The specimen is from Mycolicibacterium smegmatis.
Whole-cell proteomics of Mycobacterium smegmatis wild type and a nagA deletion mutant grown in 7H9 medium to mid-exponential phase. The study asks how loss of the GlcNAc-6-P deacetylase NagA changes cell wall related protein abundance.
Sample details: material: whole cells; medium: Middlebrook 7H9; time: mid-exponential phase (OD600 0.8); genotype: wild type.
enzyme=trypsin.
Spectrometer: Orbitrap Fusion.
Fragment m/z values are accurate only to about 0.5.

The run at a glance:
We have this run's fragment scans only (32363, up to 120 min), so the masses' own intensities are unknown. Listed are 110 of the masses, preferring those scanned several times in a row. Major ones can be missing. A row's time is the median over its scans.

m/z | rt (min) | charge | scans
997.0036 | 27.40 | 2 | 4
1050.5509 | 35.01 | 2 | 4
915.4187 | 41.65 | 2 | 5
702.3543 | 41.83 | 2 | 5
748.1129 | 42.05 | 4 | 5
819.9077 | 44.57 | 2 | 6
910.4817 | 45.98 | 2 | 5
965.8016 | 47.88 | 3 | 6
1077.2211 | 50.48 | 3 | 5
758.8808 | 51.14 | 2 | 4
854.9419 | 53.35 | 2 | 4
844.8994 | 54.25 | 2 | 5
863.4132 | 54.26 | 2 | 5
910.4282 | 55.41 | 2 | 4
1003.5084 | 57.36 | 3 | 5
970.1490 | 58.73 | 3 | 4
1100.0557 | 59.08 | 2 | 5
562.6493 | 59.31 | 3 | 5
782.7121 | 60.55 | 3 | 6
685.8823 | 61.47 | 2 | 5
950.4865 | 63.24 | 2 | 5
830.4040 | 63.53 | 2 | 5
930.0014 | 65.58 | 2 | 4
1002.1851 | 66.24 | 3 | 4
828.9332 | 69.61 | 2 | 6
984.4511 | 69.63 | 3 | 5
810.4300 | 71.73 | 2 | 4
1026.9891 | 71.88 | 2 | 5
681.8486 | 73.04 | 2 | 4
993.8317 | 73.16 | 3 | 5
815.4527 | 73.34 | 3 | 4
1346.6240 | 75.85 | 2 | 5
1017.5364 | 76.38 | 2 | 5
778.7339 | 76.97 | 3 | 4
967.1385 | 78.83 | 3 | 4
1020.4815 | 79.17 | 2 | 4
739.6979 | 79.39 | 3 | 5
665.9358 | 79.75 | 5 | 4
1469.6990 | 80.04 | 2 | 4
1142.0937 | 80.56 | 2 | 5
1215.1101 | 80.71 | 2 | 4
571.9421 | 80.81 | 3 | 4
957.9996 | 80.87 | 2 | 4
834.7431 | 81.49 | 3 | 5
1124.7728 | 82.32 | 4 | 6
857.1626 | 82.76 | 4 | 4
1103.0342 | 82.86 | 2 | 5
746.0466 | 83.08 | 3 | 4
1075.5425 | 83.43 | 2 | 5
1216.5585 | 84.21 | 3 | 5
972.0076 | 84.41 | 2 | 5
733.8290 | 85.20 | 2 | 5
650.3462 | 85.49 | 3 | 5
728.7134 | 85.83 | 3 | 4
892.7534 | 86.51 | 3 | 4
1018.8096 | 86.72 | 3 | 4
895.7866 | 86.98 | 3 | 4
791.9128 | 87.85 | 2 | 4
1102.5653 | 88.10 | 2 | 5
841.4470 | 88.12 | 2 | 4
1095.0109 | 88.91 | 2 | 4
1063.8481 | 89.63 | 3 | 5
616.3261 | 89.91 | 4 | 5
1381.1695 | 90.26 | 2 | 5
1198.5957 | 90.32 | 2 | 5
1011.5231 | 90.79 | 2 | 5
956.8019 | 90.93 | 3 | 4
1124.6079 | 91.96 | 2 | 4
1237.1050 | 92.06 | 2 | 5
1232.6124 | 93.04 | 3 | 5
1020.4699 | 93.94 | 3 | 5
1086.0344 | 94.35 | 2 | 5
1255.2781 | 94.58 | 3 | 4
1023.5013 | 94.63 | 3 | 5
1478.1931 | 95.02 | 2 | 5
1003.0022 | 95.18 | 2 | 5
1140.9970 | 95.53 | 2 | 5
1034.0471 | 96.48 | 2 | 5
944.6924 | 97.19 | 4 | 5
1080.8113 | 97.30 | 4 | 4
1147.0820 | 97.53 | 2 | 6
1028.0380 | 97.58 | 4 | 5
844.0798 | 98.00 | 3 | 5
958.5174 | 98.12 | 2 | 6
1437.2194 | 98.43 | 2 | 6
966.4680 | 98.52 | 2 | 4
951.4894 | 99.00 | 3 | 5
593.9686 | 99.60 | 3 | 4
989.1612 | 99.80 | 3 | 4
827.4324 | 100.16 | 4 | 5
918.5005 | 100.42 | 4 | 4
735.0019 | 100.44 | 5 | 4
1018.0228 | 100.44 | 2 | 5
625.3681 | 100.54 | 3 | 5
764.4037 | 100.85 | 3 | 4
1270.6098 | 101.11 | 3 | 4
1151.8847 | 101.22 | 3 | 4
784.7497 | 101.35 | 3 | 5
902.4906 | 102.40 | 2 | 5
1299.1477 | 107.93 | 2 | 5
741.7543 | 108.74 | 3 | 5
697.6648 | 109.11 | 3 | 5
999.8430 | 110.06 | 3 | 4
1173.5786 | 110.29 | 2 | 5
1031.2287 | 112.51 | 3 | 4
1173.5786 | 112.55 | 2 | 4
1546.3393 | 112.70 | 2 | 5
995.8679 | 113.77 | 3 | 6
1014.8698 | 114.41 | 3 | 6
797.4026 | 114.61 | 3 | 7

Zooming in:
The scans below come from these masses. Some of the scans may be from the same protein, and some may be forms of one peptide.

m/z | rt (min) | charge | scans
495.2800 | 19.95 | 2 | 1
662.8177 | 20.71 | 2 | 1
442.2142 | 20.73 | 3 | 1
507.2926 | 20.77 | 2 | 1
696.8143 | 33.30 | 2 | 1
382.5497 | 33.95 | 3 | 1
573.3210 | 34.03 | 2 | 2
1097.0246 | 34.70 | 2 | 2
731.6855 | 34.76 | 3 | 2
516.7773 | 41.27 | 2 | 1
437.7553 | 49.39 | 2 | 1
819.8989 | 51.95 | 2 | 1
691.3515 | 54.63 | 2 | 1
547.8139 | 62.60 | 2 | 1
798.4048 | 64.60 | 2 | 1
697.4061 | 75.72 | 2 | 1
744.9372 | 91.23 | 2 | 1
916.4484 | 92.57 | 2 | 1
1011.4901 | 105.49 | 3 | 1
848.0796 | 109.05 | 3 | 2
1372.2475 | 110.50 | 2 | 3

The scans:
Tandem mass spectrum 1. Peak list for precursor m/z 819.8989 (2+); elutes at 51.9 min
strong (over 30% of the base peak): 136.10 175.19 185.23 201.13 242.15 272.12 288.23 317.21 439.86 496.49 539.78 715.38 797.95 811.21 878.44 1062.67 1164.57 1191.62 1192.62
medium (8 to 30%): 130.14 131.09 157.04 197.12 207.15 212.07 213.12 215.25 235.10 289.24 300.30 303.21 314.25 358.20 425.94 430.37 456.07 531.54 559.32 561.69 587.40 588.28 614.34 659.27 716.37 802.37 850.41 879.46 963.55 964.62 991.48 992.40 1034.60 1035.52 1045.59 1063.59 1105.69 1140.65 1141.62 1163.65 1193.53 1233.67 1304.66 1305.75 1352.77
Assigned peaks: 207.15: y2, 587.40: b5, 715.38: b6, 878.44: b7, 439.86: b7(2+), 991.48: b8, 496.49: b8(2+), 1062.67: b9, 1191.62: b10, 1304.66: b11, 430.37: y4-H2O, 1105.69: y10-H2O, 1233.67: y11-H2O, 1045.59: b9-NH3, 963.55: a8, 1163.65: a10, 559.32: a5 or y5-H2O, 1034.60: y9-H2O or a9, 811.21: p-H2O(2+), 136.10: imm Y, 716.37: b6 13C, 879.46: b7 13C, 1063.59: b9 13C, 1192.62: b10 13C
Likeliest peptide: RAC(cam)QAQYLAELQTS
Certainty: very high
Source protein: Acyl-CoA ligase FadD31 (MSMEI_4200, I7G4U9)

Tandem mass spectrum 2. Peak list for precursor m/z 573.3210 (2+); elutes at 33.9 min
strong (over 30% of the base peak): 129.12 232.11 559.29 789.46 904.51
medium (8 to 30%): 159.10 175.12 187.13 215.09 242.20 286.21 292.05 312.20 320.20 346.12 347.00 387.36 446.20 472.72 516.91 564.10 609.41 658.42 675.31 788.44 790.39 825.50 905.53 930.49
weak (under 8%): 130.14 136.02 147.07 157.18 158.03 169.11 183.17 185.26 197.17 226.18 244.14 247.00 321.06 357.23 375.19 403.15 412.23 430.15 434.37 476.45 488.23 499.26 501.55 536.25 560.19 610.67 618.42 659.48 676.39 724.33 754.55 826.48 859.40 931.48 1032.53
Assigned peaks: 175.12: y1, 232.11: y2, 446.20: y4, 559.29: y5, 658.42: y6, 789.46: y7, 904.51: y8, 1032.53: y9, 516.91: y9(2+), 242.20: b2, 357.23: b3, 488.23: b4, 157.18: y1-H2O, 215.09: y2-NH3, 560.19: y5 13C, 659.48: y6 13C, 790.39: y7 13C, 905.53: y8 13C
Likeliest peptide: IKDMVIVDGR
Certainty: very high
Source protein: Acyl-CoA ligase FadD31 (MSMEI_4200, I7G4U9)

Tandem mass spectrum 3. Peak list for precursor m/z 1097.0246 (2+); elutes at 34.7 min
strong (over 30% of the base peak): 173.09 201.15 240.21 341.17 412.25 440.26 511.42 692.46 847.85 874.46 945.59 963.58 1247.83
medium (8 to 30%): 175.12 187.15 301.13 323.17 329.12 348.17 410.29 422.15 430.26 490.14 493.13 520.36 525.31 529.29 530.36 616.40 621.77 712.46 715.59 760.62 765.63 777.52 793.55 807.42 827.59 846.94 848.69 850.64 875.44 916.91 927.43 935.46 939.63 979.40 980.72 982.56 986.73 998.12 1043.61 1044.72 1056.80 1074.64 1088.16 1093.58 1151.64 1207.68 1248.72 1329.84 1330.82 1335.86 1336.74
Assigned peaks: 520.36: y4, 692.46: y6, 807.42: y7, 963.58: y9, 1335.86: y13, 201.15: b2, 529.29: b6, 1074.64: y10-H2O, 440.26: b5-H2O, 511.42: b6-H2O, 173.09: a2, 430.26: a5, 1088.16: p-H2O(2+)
Likeliest peptide: TVVSAAVDDGDAEGVDATHHVK
Certainty: high
Source protein: UspA (MSMEI_4260, I7GBZ6)

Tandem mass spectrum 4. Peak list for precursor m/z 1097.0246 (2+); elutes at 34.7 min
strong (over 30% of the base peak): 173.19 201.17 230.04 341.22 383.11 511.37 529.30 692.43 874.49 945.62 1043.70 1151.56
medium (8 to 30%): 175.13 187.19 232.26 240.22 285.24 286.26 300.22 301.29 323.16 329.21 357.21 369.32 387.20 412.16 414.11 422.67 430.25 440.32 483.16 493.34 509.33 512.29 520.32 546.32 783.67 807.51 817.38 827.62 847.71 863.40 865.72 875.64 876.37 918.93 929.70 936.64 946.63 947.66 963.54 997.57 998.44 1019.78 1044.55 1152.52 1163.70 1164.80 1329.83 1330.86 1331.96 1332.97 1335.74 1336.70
The same precursor as scan 3 and at about the same time. The peaks in common include scan 3's b2, b6, y4, y6, y7, y9 and y13.
Assigned peaks: 383.11: y3, 520.32: y4, 692.43: y6, 807.51: y7, 963.54: y9, 1163.70: y11, 1335.74: y13, 783.67: y15(2+), 201.17: b2, 300.22: b3, 387.20: b4, 529.30: b6, 369.32: b4-H2O, 440.32: b5-H2O, 511.37: b6-H2O, 173.19: a2, 430.25: a5, 512.29: b6-H2O 13C, 1164.80: y11 13C
Likeliest peptide: TVVSAAVDDGDAEGVDATHHVK
Certainty: very high
Source protein: UspA (MSMEI_4260, I7GBZ6)

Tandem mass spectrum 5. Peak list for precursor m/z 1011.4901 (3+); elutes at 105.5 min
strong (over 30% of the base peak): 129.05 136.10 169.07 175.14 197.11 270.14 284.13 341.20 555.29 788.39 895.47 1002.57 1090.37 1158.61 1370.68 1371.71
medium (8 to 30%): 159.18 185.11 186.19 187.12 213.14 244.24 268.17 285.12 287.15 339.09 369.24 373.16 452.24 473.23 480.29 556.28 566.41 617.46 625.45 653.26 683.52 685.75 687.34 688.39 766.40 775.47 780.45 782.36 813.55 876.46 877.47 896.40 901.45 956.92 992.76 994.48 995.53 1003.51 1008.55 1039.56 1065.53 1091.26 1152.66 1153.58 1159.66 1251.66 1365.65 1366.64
Assigned peaks: 175.14: y1, 687.34: y5, 788.39: y6, 901.45: y7, 1002.57: y8, 1158.61: y10, 1370.68: y12, 373.16: b3, 187.12: b3(2+), 780.45: b6, 1008.55: b8, 1251.66: b11, 1365.65: b12, 683.52: b12(2+), 775.47: b14(2+), 876.46: b7-NH3, 766.40: b14-H2O(2+), 617.46: b5 or b11-H2O(2+), 136.10: imm Y, 1003.51: y8 13C, 1159.66: y10 13C, 1366.64: b12 13C, 1371.71: y12 13C
Likeliest peptide: MKIEDYLDADGNIAIPDGVTLTSYFDR
Certainty: very high
Source protein: Acyl-CoA ligase FadD31 (MSMEI_4200, I7G4U9)

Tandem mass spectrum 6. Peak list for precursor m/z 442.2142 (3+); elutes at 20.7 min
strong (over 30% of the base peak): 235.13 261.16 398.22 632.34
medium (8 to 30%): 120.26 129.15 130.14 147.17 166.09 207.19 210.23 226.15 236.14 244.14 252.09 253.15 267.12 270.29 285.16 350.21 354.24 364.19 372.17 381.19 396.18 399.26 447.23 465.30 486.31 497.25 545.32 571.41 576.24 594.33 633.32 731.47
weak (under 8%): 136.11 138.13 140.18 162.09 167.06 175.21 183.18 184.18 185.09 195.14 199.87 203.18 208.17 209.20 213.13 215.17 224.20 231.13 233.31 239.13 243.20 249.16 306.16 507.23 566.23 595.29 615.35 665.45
Assigned peaks: 147.17: y1, 261.16: y2, 398.22: y3, 545.32: y4, 632.34: y5, 731.47: y6, 235.13: b2, 364.19: b3, 465.30: b4, 594.33: b5, 129.15: y1-H2O, 243.20: y2-H2O, 244.14: y2-NH3, 381.19: y3-NH3, 615.35: y5-NH3, 447.23: b4-H2O, 576.24: b5-H2O, 207.19: a2, 399.26: y3 13C, 595.29: b5 13C, 633.32: y5 13C
Likeliest peptide: PHETEVSFHNK
Certainty: very high
Source protein: Acyl-CoA ligase FadD31 (MSMEI_4200, I7G4U9)

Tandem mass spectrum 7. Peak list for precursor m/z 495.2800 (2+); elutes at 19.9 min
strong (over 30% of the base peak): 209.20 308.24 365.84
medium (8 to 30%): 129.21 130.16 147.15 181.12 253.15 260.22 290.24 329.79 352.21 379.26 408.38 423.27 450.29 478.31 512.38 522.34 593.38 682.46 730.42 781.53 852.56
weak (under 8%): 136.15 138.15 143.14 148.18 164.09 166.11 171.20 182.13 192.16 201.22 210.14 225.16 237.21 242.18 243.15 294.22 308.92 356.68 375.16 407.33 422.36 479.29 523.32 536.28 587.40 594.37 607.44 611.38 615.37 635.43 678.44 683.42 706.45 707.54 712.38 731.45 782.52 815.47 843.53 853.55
Assigned peaks: 147.15: y1, 260.22: y2, 375.16: y3, 512.38: y4, 611.38: y5, 682.46: y6, 781.53: y7, 852.56: y8, 209.20: b2, 308.24: b3, 379.26: b4, 478.31: b5, 615.37: b6, 730.42: b7, 365.84: b7(2+), 843.53: b8, 129.21: y1-H2O, 242.18: y2-H2O, 593.38: y5-H2O, 290.24: b3-H2O, 712.38: b7-H2O, 181.12: a2, 479.29: b5 13C, 683.42: y6 13C, 731.45: b7 13C, 782.52: y7 13C, 853.55: y8 13C
Likeliest peptide: HAVAVHDIK
Certainty: very high
Source protein: Acyl-CoA ligase FadD31 (MSMEI_4200, I7G4U9)

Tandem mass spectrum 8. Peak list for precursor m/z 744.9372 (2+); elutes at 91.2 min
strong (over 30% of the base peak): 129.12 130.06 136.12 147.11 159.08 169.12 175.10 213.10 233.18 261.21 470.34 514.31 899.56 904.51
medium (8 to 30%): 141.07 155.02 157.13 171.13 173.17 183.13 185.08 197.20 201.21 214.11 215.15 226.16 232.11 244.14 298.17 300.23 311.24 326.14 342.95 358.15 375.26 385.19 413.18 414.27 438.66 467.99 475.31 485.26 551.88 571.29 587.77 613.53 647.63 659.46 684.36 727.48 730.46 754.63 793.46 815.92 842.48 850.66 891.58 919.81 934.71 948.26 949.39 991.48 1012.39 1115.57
Assigned peaks: 147.11: y1, 470.34: y4, 571.29: y5, 684.36: y6, 342.95: y6(2+), 899.56: y8, 1115.57: y10, 261.21: b2, 129.12: y1-H2O, 485.26: b4-H2O, 233.18: a2, 475.31: a4
Likeliest peptide: LFLESNTLTPILK
Certainty: very high
Source protein: Transcriptional regulator, MarR family protein (MSMEG_0448, A0QPM3)

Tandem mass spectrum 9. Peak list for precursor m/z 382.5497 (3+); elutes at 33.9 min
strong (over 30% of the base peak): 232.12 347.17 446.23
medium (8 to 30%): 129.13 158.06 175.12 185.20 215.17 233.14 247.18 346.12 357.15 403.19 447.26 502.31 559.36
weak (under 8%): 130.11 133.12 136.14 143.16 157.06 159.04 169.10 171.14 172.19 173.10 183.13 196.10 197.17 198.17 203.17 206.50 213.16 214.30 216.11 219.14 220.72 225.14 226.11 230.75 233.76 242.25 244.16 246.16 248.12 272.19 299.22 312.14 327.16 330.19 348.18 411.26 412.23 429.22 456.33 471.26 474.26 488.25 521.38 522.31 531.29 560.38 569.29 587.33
Same neutral mass as scan 2, at another charge and at about the same time. Recurring here: that scan's b2, b3, b4, y1, y2, y4 and y5.
Assigned peaks: 175.12: y1, 232.12: y2, 347.17: y3, 446.23: y4, 559.36: y5, 242.25: b2, 357.15: b3, 488.25: b4, 587.33: b5, 158.06: y1-NH3, 471.26: b4-NH3, 447.26: y4 13C, 560.38: y5 13C
Likeliest peptide: IKDMVIVDGR
Certainty: very high
Source protein: Acyl-CoA ligase FadD31 (MSMEI_4200, I7G4U9)

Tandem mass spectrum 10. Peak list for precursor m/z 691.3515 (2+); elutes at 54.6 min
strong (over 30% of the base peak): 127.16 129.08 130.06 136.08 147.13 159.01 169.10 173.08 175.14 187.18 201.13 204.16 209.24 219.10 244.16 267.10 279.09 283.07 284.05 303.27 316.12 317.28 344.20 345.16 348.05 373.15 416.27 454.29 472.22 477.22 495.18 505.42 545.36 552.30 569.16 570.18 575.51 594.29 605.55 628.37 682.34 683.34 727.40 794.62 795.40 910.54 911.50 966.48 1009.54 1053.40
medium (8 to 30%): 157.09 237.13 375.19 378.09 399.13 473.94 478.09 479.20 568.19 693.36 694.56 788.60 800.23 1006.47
Assigned peaks: 147.13: y1, 204.16: y2, 317.28: y3, 416.27: y4, 545.36: y5, 910.54: y8, 1009.54: y9, 505.42: y9(2+), 605.55: y11(2+), 173.08: b2, 244.16: b3, 373.15: b4, 472.22: b5, 966.48: b9, 129.08: y1-H2O, 911.50: y8 13C
Likeliest peptide: GDAEVDLHEVLGK
Certainty: very high
Source protein: PAC2 family protein (MSMEG_4186, A0QZX7)

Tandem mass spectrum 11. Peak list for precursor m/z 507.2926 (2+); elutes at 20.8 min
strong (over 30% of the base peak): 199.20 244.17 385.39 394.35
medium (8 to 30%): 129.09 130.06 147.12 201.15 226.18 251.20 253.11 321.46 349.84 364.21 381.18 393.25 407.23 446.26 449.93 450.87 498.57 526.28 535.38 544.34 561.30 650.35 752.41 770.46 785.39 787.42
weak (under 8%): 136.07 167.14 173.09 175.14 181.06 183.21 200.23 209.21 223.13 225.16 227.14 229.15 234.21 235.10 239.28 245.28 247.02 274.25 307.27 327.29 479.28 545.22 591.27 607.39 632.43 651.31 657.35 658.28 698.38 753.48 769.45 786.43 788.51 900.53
Assigned peaks: 147.12: y1, 244.17: y2, 407.23: y3, 535.38: y4, 650.35: y5, 787.42: y6, 394.35: y6(2+), 900.53: y7, 450.87: y7(2+), 364.21: b3, 479.28: b4, 607.39: b5, 770.46: b6, 129.09: y1-H2O, 226.18: y2-H2O, 632.43: y5-H2O, 769.45: y6-H2O, 385.39: y6-H2O(2+), 209.21: b2-H2O, 752.41: b6-H2O, 199.20: a2, 498.57: p-H2O(2+), 136.07: imm Y, 651.31: y5 13C, 788.51: y6 13C
Likeliest peptide: LLHDKYPK
Certainty: very high
Source protein: non-specific serine/threonine protein kinase (MSMEI_5361, I7G7W9)

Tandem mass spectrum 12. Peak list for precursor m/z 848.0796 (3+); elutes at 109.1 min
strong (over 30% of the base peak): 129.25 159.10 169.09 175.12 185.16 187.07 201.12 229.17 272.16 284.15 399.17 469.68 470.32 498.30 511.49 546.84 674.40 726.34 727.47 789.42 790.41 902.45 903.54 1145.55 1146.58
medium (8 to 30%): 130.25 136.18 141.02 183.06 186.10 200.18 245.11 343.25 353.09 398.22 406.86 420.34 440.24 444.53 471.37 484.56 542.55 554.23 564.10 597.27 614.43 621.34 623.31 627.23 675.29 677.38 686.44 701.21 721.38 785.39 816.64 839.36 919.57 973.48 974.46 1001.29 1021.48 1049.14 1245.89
Assigned peaks: 175.12: y1, 440.24: y3, 511.49: y4, 674.40: y5, 789.42: y6, 902.45: y7, 973.48: y8, 1145.55: y10, 686.44: b7, 614.43: b12(2+), 785.39: b8 or b16(2+), 136.18: imm Y, 675.29: y5 13C, 1146.58: y10 13C
Likeliest peptide: GMPADDVVEIVTAVGDALDYAHQR
Certainty: high
Source protein: non-specific serine/threonine protein kinase (MSMEI_5361, I7G7W9)

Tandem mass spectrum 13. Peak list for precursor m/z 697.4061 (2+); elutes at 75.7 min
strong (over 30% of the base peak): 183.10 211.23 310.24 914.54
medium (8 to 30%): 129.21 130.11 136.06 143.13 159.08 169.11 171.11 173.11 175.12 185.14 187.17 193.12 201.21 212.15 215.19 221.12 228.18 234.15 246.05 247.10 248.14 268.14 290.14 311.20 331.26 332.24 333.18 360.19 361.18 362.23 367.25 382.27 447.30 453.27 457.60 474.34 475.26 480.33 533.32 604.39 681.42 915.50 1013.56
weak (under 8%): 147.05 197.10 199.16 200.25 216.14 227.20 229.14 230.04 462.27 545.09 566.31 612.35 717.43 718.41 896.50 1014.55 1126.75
Assigned peaks: 147.05: y1, 234.15: y2, 533.32: y5, 604.39: y6, 718.41: y7, 914.54: y9, 1013.56: y10, 1126.75: y11, 612.35: y12(2+), 171.11: b2, 268.14: b3, 480.33: b5, 129.21: y1-H2O, 130.11: y1-NH3, 896.50: y9-H2O, 143.13: a2, 1014.55: y10 13C
Likeliest peptide: GIPLVPVNAALDSK
Certainty: very high
Source protein: D-threitol-binding protein (thpA, A0QYB5)

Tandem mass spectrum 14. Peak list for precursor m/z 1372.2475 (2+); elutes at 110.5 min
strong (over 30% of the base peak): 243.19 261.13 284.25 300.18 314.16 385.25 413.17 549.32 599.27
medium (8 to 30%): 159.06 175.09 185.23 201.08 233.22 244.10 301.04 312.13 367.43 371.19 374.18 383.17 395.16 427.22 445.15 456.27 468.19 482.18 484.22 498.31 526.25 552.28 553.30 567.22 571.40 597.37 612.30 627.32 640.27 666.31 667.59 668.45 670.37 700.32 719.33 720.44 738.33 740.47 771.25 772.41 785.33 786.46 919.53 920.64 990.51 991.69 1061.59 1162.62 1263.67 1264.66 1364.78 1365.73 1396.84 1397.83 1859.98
Assigned peaks: 175.09: y1, 549.32: y5, 719.33: y7, 919.53: y9, 990.51: y10, 1061.59: y11, 1162.62: y12, 1263.67: y13, 1364.78: y14, 1859.98: y19, 243.19: b2, 314.16: b3, 413.17: b4, 526.25: b5, 597.37: b6, 395.16: b4-H2O, 385.25: a4, 498.31: a5, 991.69: y10 13C, 1264.66: y13 13C
Likeliest peptide: LEAVLADATPSVVLTTTAAAEAVGAFVR
Certainty: very high
Source protein: Acyl-CoA ligase FadD31 (MSMEI_4200, I7G4U9)

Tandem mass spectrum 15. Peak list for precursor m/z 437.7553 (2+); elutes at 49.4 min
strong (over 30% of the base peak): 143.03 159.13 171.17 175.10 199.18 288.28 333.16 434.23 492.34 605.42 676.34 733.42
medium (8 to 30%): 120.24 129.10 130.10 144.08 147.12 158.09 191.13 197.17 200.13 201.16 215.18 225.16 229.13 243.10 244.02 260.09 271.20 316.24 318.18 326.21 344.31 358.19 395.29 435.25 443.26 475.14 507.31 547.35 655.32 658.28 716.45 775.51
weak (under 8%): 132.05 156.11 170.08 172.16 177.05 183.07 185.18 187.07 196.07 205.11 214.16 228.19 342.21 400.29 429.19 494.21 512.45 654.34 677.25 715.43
Assigned peaks: 147.12: y1, 333.16: y2, 434.23: y3, 547.35: y4, 676.34: y5, 775.51: y6, 199.18: b2, 129.10: y1-H2O, 171.17: a2, 159.13: imm W, 435.25: y3 13C, 677.25: y5 13C
Likeliest peptide: VVELTWK
Certainty: very high
Source protein: Acyl-CoA ligase FadD31 (MSMEI_4200, I7G4U9)

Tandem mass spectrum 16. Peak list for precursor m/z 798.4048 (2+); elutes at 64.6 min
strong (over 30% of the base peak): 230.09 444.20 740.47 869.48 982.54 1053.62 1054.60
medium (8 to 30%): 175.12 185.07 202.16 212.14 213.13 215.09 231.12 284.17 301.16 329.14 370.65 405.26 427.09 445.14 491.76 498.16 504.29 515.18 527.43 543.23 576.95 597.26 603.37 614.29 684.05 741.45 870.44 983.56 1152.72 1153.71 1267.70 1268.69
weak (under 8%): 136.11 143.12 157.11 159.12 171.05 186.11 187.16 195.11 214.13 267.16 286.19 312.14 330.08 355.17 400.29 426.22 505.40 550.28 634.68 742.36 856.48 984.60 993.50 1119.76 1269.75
Assigned peaks: 175.12: y1, 405.26: y3, 504.29: y4, 603.37: y5, 740.47: y6, 869.48: y7, 982.54: y8, 491.76: y8(2+), 1053.62: y9, 527.43: y9(2+), 1152.72: y10, 576.95: y10(2+), 1267.70: y11, 684.05: y12(2+), 230.09: b2, 329.14: b3, 444.20: b4, 543.23: b5, 614.29: b6, 856.48: b8, 993.50: b9, 157.11: y1-H2O, 286.19: y2-H2O, 212.14: b2-H2O, 213.13: b2-NH3, 312.14: b3-NH3, 426.22: b4-H2O, 427.09: b4-NH3, 597.26: b6-NH3, 202.16: a2, 301.16: a3, 515.18: a5, 445.14: b4 13C, 505.40: y4 13C, 741.45: y6 13C, 870.44: y7 13C, 983.56: y8 13C, 1054.60: y9 13C, 1153.71: y10 13C, 1268.69: y11 13C
Likeliest peptide: DNVDVAIEHVVTER
Certainty: very high
Source protein: D-threitol-binding protein (thpA, A0QYB5) (or a close relative)

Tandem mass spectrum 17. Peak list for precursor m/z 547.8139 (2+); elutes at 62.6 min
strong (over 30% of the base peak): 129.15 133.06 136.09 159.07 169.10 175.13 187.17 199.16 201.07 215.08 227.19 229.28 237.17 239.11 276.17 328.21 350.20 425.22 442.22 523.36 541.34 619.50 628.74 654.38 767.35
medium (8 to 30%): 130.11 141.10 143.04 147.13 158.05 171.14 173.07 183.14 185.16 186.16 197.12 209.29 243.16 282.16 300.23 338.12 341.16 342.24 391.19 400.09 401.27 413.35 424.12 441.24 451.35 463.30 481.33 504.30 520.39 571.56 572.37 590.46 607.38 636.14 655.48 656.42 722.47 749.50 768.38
Assigned peaks: 133.06: y1, 442.22: y4, 541.34: y5, 654.38: y6, 767.35: y7, 215.08: b2, 328.21: b3, 441.24: b4, 197.12: b2-H2O, 187.17: a2, 300.23: a3, 413.35: a4, 655.48: y6 13C, 768.38: y7 13C
Likeliest peptide: VDILIVHTAN
Certainty: very high
Source protein: Universal stress protein family protein, putative (MSMEG_3308, A0QXH9)

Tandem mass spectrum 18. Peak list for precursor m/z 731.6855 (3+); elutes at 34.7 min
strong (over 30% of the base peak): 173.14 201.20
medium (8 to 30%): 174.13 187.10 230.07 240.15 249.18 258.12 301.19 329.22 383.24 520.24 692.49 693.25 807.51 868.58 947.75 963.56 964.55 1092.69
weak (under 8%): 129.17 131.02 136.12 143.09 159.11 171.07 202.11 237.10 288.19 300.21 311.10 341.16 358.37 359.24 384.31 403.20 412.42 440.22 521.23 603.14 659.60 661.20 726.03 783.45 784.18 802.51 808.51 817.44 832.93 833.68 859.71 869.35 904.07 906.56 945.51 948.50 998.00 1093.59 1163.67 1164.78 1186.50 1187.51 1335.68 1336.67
The same neutral mass as scan 3, at another charge and at about the same time. The peaks in common include that scan's b2, y4, y6, y7, y9 and y13.
Assigned peaks: 383.24: y3, 520.24: y4, 692.49: y6, 807.51: y7, 906.56: y8, 963.56: y9, 1092.69: y10, 1163.67: y11, 1335.68: y13, 783.45: y15(2+), 832.93: y16(2+), 868.58: y17(2+), 904.07: y18(2+), 947.75: y19(2+), 201.20: b2, 300.21: b3, 129.17: y1-H2O, 945.51: y9-H2O, 173.14: a2, 808.51: y7 13C, 1093.59: y10 13C
Likeliest peptide: TVVSAAVDDGDAEGVDATHHVK
Certainty: very high
Source protein: UspA (MSMEI_4260, I7GBZ6)

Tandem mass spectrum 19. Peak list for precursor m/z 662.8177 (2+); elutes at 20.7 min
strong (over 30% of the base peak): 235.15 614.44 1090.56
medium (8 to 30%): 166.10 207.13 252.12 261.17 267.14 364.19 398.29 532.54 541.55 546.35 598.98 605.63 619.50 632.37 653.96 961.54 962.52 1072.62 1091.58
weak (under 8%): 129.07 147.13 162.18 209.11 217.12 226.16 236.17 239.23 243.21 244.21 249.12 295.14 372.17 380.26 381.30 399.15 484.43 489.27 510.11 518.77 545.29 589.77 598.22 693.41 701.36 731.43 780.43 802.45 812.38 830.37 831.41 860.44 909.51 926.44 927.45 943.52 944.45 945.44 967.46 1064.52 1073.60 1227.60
Same neutral mass as scan 6, at another charge and at about the same time. Shared peaks include scan 6's b2, b3, y1, y2, y3, y4, y5 and y6.
Assigned peaks: 147.13: y1, 261.17: y2, 398.29: y3, 545.29: y4, 632.37: y5, 731.43: y6, 860.44: y7, 961.54: y8, 1090.56: y9, 1227.60: y10, 614.44: y10(2+), 235.15: b2, 364.19: b3, 693.41: b6, 780.43: b7, 927.45: b8, 1064.52: b9, 129.07: y1-H2O, 243.21: y2-H2O, 244.21: y2-NH3, 380.26: y3-H2O, 381.30: y3-NH3, 943.52: y8-H2O, 944.45: y8-NH3, 1072.62: y9-H2O, 217.12: b2-H2O, 909.51: b8-H2O, 207.13: a2, 653.96: p-H2O(2+), 399.15: y3 13C, 945.44: y8-NH3 13C, 962.52: y8 13C, 1091.58: y9 13C
Likeliest peptide: PHETEVSFHNK
Certainty: very high
Source protein: Acyl-CoA ligase FadD31 (MSMEI_4200, I7G4U9)

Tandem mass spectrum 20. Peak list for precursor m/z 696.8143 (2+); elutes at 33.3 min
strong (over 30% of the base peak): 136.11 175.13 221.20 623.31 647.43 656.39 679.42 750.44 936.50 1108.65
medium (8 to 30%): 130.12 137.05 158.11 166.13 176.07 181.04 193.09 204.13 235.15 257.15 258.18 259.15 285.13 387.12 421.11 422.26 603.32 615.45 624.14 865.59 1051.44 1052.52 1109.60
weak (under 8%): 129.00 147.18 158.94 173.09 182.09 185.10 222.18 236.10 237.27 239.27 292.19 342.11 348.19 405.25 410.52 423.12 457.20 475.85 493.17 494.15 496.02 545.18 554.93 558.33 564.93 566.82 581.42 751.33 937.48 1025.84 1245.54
Assigned peaks: 175.13: y1, 387.12: y3, 679.42: y5, 750.44: y6, 865.59: y7, 936.50: y8, 1051.44: y9, 1108.65: y10, 554.93: y10(2+), 1245.54: y11, 623.31: y11(2+), 285.13: b2, 342.11: b3, 457.20: b4, 158.11: y1-NH3, 257.15: a2, 136.11: imm Y, 751.33: y6 13C, 937.48: y8 13C, 1109.60: y10 13C
Likeliest peptide: M(ox)HGDADAYEVLR
Certainty: very high
Source protein: Universal stress protein family protein, putative (MSMEG_3308, A0QXH9)

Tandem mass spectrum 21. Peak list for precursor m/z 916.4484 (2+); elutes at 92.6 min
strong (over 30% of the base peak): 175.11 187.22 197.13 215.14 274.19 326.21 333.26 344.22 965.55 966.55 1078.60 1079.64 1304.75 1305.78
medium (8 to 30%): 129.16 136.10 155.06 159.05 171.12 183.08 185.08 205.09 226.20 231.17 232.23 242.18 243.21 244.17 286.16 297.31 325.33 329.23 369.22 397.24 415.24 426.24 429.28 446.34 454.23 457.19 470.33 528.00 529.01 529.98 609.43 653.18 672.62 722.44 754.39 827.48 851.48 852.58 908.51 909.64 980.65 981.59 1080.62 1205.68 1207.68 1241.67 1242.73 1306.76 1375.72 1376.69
Assigned peaks: 175.11: y1, 333.26: y3, 446.34: y4, 609.43: y5, 722.44: y6, 851.48: y7, 908.51: y8, 965.55: y9, 1078.60: y10, 1241.67: y11, 159.05: b2, 274.19: b3, 754.39: b7, 981.59: b10, 215.14: y2-NH3, 429.28: y4-NH3, 369.22: b4-H2O, 426.24: b5-H2O, 136.10: imm Y, 909.64: y8 13C, 966.55: y9 13C, 1079.64: y10 13C
Likeliest peptide: TGDLGM(ox)YLGGELYITGR
Certainty: very high
Source protein: Acyl-CoA ligase FadD31 (MSMEI_4200, I7G4U9)

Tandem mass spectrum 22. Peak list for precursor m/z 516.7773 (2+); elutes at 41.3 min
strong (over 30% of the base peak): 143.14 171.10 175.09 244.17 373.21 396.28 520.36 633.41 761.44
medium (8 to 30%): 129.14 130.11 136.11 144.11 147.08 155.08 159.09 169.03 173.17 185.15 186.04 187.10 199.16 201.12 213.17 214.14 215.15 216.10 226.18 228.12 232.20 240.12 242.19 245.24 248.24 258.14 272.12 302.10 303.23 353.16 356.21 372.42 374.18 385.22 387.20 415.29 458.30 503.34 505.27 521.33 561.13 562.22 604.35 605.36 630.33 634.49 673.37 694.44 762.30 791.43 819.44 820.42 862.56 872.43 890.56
Assigned peaks: 175.09: y1, 373.21: y3, 520.36: y4, 633.41: y5, 761.44: y6, 890.56: y7, 143.14: b2, 272.12: b3, 356.21: y3-NH3, 503.34: y4-NH3, 244.17: a3, 374.18: y3 13C, 521.33: y4 13C, 634.49: y5 13C, 762.30: y6 13C
Likeliest peptide: AAEQLFPTR
Certainty: very high
Source protein: UspA (MSMEI_4260, I7GBZ6)

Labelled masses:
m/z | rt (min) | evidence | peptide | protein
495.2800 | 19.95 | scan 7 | HAVAVHDIK | Acyl-CoA ligase FadD31 (I7G4U9)
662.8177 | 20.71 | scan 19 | PHETEVSFHNK | Acyl-CoA ligase FadD31 (I7G4U9)
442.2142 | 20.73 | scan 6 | PHETEVSFHNK | Acyl-CoA ligase FadD31 (I7G4U9)
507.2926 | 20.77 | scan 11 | LLHDKYPK | non-specific serine/threonine protein kinase (I7G7W9)
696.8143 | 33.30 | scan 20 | M(ox)HGDADAYEVLR | Universal stress protein family protein, putative (A0QXH9)
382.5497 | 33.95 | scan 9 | IKDMVIVDGR | Acyl-CoA ligase FadD31 (I7G4U9)
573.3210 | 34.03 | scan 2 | IKDMVIVDGR | Acyl-CoA ligase FadD31 (I7G4U9)
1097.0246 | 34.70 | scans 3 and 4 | TVVSAAVDDGDAEGVDATHHVK | UspA (I7GBZ6)
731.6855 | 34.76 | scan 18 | TVVSAAVDDGDAEGVDATHHVK | UspA (I7GBZ6)
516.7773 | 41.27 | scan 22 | AAEQLFPTR | UspA (I7GBZ6)
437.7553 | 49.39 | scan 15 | VVELTWK | Acyl-CoA ligase FadD31 (I7G4U9)
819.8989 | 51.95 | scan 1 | RAC(cam)QAQYLAELQTS | Acyl-CoA ligase FadD31 (I7G4U9)
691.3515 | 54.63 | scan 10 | GDAEVDLHEVLGK | PAC2 family protein (A0QZX7)
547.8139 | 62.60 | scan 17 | VDILIVHTAN | Universal stress protein family protein, putative (A0QXH9)
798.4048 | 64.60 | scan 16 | DNVDVAIEHVVTER | thpA (or a close relative)
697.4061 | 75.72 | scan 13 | GIPLVPVNAALDSK | thpA
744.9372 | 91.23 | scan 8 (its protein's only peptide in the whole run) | LFLESNTLTPILK | Transcriptional regulator, MarR family protein (A0QPM3) (rests on one peptide)
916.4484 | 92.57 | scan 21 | TGDLGM(ox)YLGGELYITGR | Acyl-CoA ligase FadD31 (I7G4U9)
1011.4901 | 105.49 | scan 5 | MKIEDYLDADGNIAIPDGVTLTSYFDR | Acyl-CoA ligase FadD31 (I7G4U9)
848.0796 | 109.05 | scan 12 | GMPADDVVEIVTAVGDALDYAHQR | non-specific serine/threonine protein kinase (I7G7W9)
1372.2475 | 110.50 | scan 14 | LEAVLADATPSVVLTTTAAAEAVGAFVR | Acyl-CoA ligase FadD31 (I7G4U9)

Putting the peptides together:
- Scans 1, 2, 5, 6, 7, 9, 14, 15, 19 and 21: 8 peptides of Acyl-CoA ligase FadD31 (MSMEI_4200, I7G4U9). These scans cover residues 15-41, 63-69, 131-158, 444-454, 477-503, 569-577 and 595-608 of its 608 residues.
- Scans 3, 4, 18 and 22: 2 peptides of UspA (MSMEI_4260, I7GBZ6). These scans cover residues 180-210 of its 272 residues.
- Scans 11 and 12: 2 peptides of non-specific serine/threonine protein kinase (MSMEI_5361, I7G7W9). These scans cover residues 132-163 of its 650 residues.
- Scans 13 and 16: 2 peptides of D-threitol-binding protein (thpA, A0QYB5). These scans cover residues 114-127 and 305-318 of its 349 residues. 1 of the peptides could also come from a close relative.
- Scans 17 and 20: 2 peptides of Universal stress protein family protein, putative (MSMEG_3308, A0QXH9). These scans cover residues 75-86 and 153-162 of its 162 residues.